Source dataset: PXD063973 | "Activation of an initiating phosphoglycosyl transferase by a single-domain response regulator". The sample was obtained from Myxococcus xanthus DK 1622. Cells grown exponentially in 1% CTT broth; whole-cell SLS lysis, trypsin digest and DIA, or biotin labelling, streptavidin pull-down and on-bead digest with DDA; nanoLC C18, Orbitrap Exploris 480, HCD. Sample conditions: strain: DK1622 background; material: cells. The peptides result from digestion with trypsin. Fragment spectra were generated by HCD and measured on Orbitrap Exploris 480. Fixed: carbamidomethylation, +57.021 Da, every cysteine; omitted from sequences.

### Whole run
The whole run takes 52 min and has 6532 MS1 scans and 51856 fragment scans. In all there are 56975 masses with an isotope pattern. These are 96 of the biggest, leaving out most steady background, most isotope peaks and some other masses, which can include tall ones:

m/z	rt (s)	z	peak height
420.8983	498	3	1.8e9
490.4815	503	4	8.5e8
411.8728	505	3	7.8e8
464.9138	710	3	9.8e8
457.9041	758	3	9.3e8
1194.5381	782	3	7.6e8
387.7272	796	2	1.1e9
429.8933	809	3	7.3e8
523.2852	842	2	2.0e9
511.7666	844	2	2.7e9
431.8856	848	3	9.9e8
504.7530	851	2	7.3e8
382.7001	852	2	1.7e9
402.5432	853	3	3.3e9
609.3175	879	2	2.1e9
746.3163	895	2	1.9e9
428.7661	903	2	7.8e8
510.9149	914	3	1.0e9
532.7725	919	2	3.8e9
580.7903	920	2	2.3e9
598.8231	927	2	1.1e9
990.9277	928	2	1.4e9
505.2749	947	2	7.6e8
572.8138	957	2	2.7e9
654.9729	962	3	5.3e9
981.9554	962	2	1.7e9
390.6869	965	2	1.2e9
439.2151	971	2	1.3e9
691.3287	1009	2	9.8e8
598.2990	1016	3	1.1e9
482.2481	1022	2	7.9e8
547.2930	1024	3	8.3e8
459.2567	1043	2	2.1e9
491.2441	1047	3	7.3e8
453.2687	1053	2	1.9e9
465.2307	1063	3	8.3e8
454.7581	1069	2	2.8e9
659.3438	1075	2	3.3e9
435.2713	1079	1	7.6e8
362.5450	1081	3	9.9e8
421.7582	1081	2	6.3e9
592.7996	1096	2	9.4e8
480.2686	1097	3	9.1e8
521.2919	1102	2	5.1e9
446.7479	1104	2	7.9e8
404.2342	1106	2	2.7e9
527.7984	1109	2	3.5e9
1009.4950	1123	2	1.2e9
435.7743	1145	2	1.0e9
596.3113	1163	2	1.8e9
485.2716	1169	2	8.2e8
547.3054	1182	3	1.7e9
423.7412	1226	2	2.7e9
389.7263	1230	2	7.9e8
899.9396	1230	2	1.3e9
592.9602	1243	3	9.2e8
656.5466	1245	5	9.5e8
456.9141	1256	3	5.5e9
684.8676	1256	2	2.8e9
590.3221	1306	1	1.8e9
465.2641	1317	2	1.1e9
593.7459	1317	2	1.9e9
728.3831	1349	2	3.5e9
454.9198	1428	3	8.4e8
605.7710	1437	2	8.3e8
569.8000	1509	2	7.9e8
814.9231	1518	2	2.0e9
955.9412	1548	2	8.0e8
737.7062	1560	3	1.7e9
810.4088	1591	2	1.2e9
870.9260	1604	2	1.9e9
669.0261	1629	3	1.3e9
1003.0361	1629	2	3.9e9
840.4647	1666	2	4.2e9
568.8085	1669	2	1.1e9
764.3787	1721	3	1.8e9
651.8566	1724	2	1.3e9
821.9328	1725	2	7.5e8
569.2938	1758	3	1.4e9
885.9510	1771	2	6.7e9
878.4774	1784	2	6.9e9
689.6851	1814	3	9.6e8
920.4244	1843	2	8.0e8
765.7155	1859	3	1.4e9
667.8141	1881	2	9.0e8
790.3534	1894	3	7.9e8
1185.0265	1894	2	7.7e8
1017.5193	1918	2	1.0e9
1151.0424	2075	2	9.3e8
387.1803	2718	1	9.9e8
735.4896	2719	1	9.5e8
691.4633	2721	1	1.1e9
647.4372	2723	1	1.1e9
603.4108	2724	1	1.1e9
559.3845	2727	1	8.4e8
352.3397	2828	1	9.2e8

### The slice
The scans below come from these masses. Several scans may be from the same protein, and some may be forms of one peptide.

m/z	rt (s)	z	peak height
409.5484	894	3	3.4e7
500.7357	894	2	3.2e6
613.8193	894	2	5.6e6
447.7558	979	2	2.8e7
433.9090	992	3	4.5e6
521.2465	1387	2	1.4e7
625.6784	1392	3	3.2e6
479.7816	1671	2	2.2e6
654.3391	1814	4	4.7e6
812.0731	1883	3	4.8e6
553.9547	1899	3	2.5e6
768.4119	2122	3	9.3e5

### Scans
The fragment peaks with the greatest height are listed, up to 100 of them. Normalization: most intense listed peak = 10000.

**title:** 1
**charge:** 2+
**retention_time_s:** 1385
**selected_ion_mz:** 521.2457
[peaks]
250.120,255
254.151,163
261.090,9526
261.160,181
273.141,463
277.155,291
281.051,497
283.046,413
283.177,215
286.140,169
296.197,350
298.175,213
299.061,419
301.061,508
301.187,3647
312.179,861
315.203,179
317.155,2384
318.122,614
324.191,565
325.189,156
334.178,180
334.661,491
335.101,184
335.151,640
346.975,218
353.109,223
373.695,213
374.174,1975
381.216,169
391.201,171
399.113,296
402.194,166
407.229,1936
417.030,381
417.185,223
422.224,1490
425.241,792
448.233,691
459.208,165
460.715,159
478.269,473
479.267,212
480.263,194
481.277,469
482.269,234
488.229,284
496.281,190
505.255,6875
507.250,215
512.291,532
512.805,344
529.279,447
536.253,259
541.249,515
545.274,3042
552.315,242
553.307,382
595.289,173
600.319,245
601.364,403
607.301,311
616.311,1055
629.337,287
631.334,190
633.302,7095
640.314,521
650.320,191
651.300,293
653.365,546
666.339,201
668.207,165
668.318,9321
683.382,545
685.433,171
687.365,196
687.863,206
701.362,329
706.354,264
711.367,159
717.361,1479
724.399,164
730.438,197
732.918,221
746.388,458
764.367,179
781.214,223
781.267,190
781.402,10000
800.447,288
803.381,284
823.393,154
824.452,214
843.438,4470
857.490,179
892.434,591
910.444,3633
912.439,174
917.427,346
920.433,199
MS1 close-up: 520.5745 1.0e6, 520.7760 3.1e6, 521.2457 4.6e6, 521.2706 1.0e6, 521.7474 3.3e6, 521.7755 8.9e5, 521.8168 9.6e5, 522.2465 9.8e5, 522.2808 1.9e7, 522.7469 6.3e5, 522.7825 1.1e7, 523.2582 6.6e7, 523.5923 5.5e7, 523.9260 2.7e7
Suggested sequence: MELYGLCR (prob. 0.99)
Annotation:
335.151: y2
448.233: y3
505.255: y4
668.318: y5
334.661: y5++
781.402: y6
391.201: y6++
910.444: y7
261.090: b2
374.174: b3
318.122: y2-NH3
488.229: y4-NH3
892.434: y7-H2O
277.155: int LY
334.178: int LYG

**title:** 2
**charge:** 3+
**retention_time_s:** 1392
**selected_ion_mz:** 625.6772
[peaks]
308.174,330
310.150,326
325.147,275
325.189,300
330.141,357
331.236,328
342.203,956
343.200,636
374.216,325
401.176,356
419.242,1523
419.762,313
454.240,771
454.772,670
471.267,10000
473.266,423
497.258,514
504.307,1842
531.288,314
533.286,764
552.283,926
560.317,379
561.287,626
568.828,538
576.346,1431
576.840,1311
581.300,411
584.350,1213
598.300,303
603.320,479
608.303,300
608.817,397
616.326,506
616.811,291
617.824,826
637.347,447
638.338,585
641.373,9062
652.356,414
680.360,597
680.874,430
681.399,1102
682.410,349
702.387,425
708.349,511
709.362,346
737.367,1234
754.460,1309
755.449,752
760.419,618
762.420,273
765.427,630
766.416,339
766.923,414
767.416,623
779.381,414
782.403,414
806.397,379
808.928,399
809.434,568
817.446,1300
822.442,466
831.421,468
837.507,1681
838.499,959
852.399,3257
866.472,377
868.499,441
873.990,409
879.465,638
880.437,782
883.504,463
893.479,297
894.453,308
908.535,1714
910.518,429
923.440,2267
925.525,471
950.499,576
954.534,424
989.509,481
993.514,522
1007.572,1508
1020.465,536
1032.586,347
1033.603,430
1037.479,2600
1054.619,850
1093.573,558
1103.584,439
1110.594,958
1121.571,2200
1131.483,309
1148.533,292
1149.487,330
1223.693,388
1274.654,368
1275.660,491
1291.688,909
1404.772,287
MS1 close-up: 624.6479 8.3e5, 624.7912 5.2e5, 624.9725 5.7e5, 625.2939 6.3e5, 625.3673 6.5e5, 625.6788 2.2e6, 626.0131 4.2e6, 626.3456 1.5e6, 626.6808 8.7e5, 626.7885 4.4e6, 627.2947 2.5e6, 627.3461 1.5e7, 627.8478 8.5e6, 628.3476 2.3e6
Suggested sequence: GALTATHLGGAGNLGLPQAR (prob. 0.99)
Annotation:
374.216: y3
471.267: y4
584.350: y5
641.373: y6
754.460: y7
868.499: y8
925.525: y9
1110.594: y12
1223.693: y13
680.874: y14++
766.923: y16++
817.446: y17++
873.990: y18++
343.200: b4
765.427: b8
822.442: b9
879.465: b10
950.499: b11
1121.571: b13
561.287: b13++
617.824: b14++
1291.688: b15
1404.772: b16
454.240: y4-NH3
1093.573: y12-NH3
808.928: y17-NH3++
325.189: b4-H2O
989.509: b12-H2O
552.283: b13-H2O++
608.817: b14-H2O++
1274.654: b15-NH3
637.347: b15-H2O++
308.174: int HLG
310.150: int ATH
809.434: y17-NH3++ M+1
1275.660: b15-NH3 M+1

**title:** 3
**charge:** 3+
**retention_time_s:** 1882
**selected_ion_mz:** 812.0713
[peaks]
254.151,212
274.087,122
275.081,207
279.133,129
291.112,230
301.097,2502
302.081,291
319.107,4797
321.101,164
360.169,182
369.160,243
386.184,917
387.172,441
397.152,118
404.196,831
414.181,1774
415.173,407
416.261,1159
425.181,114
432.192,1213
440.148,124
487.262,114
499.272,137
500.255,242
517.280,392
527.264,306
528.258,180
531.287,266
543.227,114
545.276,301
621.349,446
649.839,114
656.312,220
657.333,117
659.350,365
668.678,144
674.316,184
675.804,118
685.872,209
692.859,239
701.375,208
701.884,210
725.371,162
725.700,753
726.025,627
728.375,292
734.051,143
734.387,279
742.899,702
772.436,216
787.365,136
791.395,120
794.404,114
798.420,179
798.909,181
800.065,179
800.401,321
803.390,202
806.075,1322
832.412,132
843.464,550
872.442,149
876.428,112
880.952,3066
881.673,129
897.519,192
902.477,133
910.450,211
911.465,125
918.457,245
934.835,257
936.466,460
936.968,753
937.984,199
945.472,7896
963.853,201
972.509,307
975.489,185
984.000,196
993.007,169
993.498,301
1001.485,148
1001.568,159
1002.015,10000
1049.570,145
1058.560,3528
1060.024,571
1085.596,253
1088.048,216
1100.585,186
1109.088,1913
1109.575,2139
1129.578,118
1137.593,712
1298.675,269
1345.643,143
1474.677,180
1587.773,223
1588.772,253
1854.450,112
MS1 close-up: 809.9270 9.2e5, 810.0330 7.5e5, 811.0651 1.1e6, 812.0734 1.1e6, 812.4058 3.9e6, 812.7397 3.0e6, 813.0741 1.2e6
Suggested sequence: CGTIIEFENERIEALQDAVAR (prob. 0.99)
Annotation:
416.261: y4
531.287: y5
659.350: y6
772.436: y7
843.464: y8
972.509: y9
1085.596: y10
621.349: y11++
685.872: y12++
742.899: y13++
880.952: y15++
945.472: y16++
1002.015: y17++
1058.560: y18++
1109.088: y19++
1137.593: y20++
319.107: b3
432.192: b4
545.276: b5
674.316: b6
734.387: y13-NH3++
798.420: y14-H2O++
798.909: y14-NH3++
872.442: y15-NH3++
936.466: y16-H2O++
936.968: y16-NH3++
993.007: y17-H2O++
993.498: y17-NH3++
301.097: b3-H2O
414.181: b4-H2O
527.264: b5-H2O
656.312: b6-H2O
787.365: b13-H2O++
291.112: a3
404.196: a4
517.280: a5
806.075: prec-H2O+++

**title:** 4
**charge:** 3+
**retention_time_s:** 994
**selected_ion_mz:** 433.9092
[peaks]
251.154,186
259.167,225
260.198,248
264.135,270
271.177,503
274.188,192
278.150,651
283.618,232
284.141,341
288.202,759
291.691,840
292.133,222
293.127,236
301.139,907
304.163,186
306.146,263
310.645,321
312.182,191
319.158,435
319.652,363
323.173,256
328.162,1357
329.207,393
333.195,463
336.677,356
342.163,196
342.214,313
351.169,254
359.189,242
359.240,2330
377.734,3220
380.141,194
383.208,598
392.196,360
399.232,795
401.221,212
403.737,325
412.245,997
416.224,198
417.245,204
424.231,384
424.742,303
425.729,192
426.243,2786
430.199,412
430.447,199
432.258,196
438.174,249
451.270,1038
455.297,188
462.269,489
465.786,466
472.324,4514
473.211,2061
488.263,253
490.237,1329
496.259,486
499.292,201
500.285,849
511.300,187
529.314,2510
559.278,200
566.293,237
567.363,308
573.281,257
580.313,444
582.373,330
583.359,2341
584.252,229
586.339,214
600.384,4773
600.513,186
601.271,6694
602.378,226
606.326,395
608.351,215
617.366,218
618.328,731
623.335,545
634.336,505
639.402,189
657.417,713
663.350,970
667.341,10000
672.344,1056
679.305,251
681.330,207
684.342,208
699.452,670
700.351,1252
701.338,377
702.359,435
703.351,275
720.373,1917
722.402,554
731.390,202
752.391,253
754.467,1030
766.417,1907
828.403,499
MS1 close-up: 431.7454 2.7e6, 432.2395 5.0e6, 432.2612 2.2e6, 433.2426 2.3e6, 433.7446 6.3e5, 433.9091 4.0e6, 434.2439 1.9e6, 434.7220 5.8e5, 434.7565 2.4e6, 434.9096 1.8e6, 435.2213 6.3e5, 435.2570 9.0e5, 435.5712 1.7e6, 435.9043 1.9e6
Suggested sequence: SRNDQVQLALR (prob. 0.99)
Annotation:
288.202: y2
359.240: y3
472.324: y4
600.384: y5
699.452: y6
473.211: b4
601.271: b5
301.139: b5++
828.403: b7
271.177: y2-NH3
342.214: y3-NH3
455.297: y4-NH3
583.359: y5-NH3
292.133: b5-H2O++
342.163: b6-NH3++

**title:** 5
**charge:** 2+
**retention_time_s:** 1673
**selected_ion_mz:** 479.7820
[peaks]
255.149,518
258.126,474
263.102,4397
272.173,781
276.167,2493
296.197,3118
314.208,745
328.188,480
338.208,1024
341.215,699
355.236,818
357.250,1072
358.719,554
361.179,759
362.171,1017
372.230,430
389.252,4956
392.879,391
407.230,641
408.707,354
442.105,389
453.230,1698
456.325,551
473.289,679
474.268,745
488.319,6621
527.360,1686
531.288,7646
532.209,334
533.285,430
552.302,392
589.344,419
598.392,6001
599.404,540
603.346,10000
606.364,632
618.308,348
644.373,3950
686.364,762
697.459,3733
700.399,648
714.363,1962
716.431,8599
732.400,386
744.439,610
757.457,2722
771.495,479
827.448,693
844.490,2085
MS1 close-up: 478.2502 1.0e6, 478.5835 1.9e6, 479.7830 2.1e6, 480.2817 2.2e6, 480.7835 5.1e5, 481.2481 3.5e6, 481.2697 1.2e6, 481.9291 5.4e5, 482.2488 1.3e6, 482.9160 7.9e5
Suggested sequence: ELLDVLTR (prob. 0.99)
Annotation:
276.167: y2
389.252: y3
488.319: y4
603.346: y5
716.431: y6
358.719: y6++
338.208: b3-H2O
453.230: b4-H2O
552.302: b5-H2O
296.197: int VLT-H2O
314.208: int VLT
328.188: int LDV

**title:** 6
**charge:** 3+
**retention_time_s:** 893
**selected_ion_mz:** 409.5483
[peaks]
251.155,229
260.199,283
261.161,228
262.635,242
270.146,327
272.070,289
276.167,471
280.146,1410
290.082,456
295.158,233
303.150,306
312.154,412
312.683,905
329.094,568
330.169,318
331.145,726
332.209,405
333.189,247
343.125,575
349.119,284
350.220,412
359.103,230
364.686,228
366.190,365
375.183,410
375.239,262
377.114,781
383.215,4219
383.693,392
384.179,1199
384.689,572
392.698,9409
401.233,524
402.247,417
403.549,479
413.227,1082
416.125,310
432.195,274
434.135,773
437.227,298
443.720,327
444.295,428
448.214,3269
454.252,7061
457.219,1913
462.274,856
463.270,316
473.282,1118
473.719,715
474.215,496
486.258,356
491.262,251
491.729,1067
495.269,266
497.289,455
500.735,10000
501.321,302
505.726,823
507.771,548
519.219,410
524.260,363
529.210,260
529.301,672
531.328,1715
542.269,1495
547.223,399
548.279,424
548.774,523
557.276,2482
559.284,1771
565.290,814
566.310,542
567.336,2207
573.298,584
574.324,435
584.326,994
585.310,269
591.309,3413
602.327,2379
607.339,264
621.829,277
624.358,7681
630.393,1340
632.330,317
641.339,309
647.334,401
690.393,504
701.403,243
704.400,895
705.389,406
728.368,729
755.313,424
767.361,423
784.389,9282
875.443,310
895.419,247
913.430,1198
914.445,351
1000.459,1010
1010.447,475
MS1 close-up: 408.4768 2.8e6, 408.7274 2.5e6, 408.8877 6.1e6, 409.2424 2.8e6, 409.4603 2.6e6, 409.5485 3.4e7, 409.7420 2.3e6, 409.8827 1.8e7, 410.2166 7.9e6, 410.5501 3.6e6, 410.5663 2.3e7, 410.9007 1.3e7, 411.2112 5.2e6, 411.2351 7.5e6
Suggested sequence: LLSECGLAHAR (prob. 0.99)
Annotation:
383.215: y3
454.252: y4
567.336: y5
624.358: y6
312.683: y6++
784.389: y7
392.698: y7++
913.430: y8
457.219: y8++
1000.459: y9
500.735: y9++
557.276: y10++
366.190: y3-NH3
437.227: y4-NH3
767.361: y7-NH3
895.419: y8-H2O
448.214: y8-H2O++
491.729: y9-H2O++
403.549: prec-H2O+++
272.070: int EC-H2O
290.082: int EC
312.154: int LSE-H2O
330.169: int LSE
331.145: int CGL
359.103: int SEC-H2O
377.114: int SEC
434.135: int SECG
Probably co-isolated: HVLFSVEHTR, 3+, precursor 408.89. Ions: y2 276.167, b3 350.220, y3 413.227, b4 497.289, y4 542.269, y5 641.339, y6 728.368, y7 875.443

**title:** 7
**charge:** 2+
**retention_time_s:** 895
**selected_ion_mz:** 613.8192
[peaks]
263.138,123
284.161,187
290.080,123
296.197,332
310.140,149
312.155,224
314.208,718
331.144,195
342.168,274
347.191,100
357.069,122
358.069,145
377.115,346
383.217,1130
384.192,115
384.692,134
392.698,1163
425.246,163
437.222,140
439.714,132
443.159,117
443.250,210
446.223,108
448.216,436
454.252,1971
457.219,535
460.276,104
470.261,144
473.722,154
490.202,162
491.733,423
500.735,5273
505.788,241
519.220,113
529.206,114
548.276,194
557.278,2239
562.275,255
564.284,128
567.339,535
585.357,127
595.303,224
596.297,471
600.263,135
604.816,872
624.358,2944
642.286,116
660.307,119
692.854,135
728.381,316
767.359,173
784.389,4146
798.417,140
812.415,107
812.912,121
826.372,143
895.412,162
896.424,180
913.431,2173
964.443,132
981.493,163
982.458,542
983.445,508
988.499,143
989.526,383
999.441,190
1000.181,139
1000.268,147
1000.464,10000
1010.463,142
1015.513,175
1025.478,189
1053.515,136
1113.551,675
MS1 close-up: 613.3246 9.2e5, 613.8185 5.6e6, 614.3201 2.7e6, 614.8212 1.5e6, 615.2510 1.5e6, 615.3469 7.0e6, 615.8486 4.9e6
Same neutral mass as scan 6, in a different charge state and at about the same time. Shared peaks include that scan's y6, y7, y7++, y8, y8++, y9, y9++ and y10++.
Suggested sequence: LLSECGLAHAR (prob. 0.99)
Annotation:
383.217: y3
454.252: y4
567.339: y5
624.358: y6
784.389: y7
392.698: y7++
913.431: y8
457.219: y8++
1000.464: y9
500.735: y9++
1113.551: y10
557.278: y10++
314.208: b3
443.250: b4
660.307: b6
437.222: y4-NH3
767.359: y7-NH3
448.216: y8-H2O++
982.458: y9-H2O
983.445: y9-NH3
491.733: y9-H2O++
548.276: y10-H2O++
296.197: b3-H2O
642.286: b6-H2O
604.816: prec-H2O++
290.080: int EC
331.144: int CGL
377.115: int SEC

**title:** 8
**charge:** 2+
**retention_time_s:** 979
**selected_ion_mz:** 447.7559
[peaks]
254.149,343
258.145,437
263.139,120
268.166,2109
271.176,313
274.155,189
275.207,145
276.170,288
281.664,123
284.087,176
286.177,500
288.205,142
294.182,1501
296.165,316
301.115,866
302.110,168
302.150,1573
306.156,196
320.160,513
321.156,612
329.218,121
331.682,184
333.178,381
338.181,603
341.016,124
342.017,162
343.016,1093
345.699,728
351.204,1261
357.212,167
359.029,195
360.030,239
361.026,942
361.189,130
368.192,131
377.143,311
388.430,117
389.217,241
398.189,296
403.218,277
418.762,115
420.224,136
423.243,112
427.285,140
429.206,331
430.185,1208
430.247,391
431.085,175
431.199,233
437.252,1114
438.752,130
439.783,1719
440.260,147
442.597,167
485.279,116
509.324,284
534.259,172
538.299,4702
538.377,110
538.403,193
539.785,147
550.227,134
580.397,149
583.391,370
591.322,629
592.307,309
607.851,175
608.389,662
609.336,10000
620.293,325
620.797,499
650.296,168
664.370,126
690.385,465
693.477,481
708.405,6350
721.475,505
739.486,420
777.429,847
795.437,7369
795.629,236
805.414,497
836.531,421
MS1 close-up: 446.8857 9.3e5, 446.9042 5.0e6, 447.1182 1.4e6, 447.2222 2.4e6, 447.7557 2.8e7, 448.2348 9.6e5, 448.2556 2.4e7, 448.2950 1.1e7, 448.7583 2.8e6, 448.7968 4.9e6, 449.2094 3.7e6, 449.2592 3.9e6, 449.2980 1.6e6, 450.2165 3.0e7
Suggested sequence: VSVATVYR (prob. 0.99)
Annotation:
338.181: y2
437.252: y3
538.299: y4
609.336: y5
708.405: y6
795.437: y7
286.177: b3
357.212: b4
321.156: y2-NH3
420.224: y3-NH3
591.322: y5-H2O
592.307: y5-NH3
296.165: y5-H2O++
345.699: y6-H2O++
777.429: y7-H2O
389.217: y7-H2O++
268.166: b3-H2O
329.218: a4
438.752: prec-H2O++
258.145: int SVA
263.139: int VY

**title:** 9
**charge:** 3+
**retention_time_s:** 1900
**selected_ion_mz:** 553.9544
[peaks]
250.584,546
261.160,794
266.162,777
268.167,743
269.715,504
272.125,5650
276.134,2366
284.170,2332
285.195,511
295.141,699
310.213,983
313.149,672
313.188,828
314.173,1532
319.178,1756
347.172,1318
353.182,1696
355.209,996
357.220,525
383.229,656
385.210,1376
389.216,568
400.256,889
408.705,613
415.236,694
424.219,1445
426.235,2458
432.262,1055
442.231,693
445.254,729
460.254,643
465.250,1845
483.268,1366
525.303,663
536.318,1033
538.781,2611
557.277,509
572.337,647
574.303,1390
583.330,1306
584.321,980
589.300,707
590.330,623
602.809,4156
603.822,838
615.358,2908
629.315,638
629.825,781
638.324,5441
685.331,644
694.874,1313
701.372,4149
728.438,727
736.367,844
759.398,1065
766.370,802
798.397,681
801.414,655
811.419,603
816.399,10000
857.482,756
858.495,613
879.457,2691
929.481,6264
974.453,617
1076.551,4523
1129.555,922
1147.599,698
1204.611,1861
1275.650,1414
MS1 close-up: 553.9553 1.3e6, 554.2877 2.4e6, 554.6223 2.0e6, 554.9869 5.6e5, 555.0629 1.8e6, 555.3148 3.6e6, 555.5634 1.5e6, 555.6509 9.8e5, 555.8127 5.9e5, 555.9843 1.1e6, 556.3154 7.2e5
Suggested sequence: AAELAGAFLDFAQAHK (prob. 0.99)
Annotation:
284.170: y2
355.209: y3
483.268: y4
701.372: y6
816.399: y7
408.705: y7++
929.481: y8
465.250: y8++
1076.551: y9
538.781: y9++
1147.599: y10
574.303: y10++
1204.611: y11
602.809: y11++
1275.650: y12
638.324: y12++
694.874: y13++
759.398: y14++
272.125: b3
385.210: b4
266.162: y2-H2O
798.397: y7-H2O
629.315: y12-H2O++
629.825: y12-NH3++
261.160: int FL
276.134: int GAF
313.188: int LAGA
314.173: int AEL
347.172: int FAQ
389.216: int GAFL

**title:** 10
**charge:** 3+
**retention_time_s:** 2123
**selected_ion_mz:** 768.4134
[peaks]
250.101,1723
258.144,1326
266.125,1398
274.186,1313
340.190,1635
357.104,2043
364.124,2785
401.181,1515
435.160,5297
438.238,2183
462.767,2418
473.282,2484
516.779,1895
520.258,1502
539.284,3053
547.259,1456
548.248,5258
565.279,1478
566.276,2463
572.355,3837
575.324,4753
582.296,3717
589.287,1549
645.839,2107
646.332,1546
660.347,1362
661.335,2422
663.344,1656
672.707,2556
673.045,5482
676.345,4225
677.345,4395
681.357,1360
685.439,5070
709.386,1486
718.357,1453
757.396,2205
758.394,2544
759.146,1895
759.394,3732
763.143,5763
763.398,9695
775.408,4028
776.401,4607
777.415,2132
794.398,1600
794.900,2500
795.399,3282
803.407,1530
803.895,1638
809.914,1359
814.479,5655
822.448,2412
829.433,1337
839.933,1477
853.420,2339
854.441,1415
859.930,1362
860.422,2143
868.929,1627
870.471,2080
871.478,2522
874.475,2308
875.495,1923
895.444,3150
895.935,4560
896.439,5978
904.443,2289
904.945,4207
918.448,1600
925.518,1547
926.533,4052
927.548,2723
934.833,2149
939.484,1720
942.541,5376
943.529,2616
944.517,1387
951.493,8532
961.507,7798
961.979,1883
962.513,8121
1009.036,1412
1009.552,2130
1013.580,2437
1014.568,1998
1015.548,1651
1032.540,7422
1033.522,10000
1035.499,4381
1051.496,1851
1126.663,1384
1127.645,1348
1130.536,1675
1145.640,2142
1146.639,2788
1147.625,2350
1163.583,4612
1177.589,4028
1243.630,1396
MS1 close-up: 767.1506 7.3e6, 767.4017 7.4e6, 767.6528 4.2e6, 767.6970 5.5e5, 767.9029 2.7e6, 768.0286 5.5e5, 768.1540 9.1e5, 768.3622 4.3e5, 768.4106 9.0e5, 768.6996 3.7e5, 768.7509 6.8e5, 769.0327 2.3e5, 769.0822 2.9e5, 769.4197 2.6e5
Suggested sequence: TSAGAHLALEPELAQEIVQAVR (prob. 0.90)
Annotation:
274.186: y2
473.282: y4
572.355: y5
685.439: y6
814.479: y7
942.541: y8
1013.580: y9
1126.663: y10
822.448: b9
951.493: b10
1177.589: b12
589.287: b12++
645.839: b13++
681.357: b14++
809.914: b16++
1015.548: b20++
925.518: y8-NH3
462.767: y8-H2O++
Probably co-isolated: QHDALLGAEDPKLSEMALLASVVHTYQK, 4+, precursor 766.90. Ions: b2 266.125, y3 438.238, y4 539.284, b5 565.279, y5 676.345, y6 775.408, y10 1145.640

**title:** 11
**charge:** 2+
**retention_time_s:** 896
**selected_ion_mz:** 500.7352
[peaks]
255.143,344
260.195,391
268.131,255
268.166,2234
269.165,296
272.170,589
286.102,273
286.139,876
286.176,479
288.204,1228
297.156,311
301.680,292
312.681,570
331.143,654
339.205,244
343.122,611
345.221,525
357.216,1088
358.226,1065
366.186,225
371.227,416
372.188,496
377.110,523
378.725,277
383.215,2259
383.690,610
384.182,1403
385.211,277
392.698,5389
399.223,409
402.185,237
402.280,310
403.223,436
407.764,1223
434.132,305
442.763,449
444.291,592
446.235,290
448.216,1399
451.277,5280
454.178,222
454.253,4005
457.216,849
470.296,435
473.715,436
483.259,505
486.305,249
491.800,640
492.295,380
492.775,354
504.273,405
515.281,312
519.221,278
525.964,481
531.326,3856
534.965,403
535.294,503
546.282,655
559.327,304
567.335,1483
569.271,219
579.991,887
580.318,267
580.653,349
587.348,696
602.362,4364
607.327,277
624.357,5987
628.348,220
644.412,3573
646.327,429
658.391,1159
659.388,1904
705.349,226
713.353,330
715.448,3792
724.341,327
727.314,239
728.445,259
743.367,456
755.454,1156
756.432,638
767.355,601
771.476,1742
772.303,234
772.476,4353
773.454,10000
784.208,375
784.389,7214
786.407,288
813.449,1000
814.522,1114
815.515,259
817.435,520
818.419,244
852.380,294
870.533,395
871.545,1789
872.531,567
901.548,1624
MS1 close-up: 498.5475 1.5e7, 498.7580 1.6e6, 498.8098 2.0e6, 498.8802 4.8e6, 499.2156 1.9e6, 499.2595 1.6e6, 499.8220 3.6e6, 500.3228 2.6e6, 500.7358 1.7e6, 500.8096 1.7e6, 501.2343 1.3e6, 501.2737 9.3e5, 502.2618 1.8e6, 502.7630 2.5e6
Against scan 6, this peptide measures about 226.17 Da lighter. The two peak together, so the shorter may have broken off the longer in the ion source. Recurring here: that scan's y3, y4, y5, y6, y6++, y7, y7++ and y8++.
Suggested sequence: SECGLAHAR (prob. 0.99)
Annotation:
383.215: y3
454.253: y4
567.335: y5
624.357: y6
312.681: y6++
784.389: y7
392.698: y7++
457.216: y8++
377.110: b3
434.132: b4
366.186: y3-NH3
607.327: y6-NH3
767.355: y7-NH3
384.182: y7-NH3++
448.216: y8-H2O++
331.143: int CGL

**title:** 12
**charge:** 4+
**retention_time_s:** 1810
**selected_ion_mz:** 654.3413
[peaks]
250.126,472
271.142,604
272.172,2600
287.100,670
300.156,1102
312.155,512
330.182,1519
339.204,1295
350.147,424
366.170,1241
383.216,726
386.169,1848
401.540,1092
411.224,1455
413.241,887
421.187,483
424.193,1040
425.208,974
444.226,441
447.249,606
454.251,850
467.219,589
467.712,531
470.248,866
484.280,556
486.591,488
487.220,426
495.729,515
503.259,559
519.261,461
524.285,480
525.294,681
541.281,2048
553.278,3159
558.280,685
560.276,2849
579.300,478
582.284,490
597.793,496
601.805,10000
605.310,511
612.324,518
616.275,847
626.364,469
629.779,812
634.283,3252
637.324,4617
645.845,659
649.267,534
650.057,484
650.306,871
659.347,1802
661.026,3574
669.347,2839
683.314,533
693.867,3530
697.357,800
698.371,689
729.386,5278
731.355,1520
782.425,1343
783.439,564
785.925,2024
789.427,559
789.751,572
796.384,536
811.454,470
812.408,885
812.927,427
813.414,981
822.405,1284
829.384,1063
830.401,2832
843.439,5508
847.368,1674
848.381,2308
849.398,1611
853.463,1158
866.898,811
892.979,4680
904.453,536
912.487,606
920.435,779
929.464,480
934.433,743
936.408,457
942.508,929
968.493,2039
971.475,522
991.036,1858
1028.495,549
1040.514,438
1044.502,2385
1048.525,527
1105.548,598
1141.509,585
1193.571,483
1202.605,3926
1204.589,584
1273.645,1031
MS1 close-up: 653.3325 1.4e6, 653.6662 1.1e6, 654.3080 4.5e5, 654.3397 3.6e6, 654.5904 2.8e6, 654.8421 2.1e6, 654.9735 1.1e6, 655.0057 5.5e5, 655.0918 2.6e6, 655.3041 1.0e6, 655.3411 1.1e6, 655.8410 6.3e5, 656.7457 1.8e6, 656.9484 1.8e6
Suggested sequence: FTVGNDPVVDLALAPHDALGSAAHAR (prob. 0.99)
Annotation:
383.216: y3
454.251: y4
525.294: y5
612.324: y6
669.347: y7
782.425: y8
853.463: y9
968.493: y10
1105.548: y11
553.278: y11++
1202.605: y12
601.805: y12++
401.540: y12+++
1273.645: y13
637.324: y13++
693.867: y14++
729.386: y15++
486.591: y15+++
785.925: y16++
524.285: y16+++
843.439: y17++
892.979: y18++
942.508: y19++
991.036: y20++
661.026: y20+++
519.261: b5
634.283: b6
830.401: b8
929.464: b9
1044.502: b10
330.182: b3-H2O
616.275: b6-H2O
812.408: b8-H2O
271.142: int VGN
287.100: int GND
300.156: int DLA
312.155: int DPV
350.147: int PHD
386.169: int VGND
411.224: int DPVV
413.241: int DLAL
421.187: int APHD

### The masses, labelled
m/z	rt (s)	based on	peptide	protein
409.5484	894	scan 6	LLSECGLAHAR	Ferric uptake regulation protein (Q1D635)
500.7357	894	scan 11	SECGLAHAR	Ferric uptake regulation protein (Q1D635)
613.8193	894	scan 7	LLSECGLAHAR	Ferric uptake regulation protein (Q1D635)
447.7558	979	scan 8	VSVATVYR	Ferric uptake regulation protein (Q1D635)
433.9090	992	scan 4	SRNDQVQLALR	argH
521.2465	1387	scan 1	MELYGLCR	Ferric uptake regulation protein (Q1D635)
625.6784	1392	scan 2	GALTATHLGGAGNLGLPQAR	argH
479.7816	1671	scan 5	ELLDVLTR	argH
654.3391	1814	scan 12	FTVGNDPVVDLALAPHDALGSAAHAR	argH
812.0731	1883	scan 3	CGTIIEFENERIEALQDAVAR	Ferric uptake regulation protein (Q1D635)
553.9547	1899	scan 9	AAELAGAFLDFAQAHK	argH
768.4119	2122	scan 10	TSAGAHLALEPELAQEIVQAVR	Type III secretion protein LcrD/AscV (Q1D9J0)

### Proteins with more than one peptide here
- Scans 1, 3, 6, 7, 8 and 11: 5 peptides of Ferric uptake regulation protein (MXAN_3702, Q1D635). These scans cover residues 75-82, 86-96, 122-142 and 153-160 of its 172 residues.
- Scans 2, 4, 5, 9 and 12: 5 peptides of Argininosuccinate lyase (argH, Q1D262). These scans cover residues 19-44, 109-119, 133-148, 339-346 and 403-422 of its 449 residues.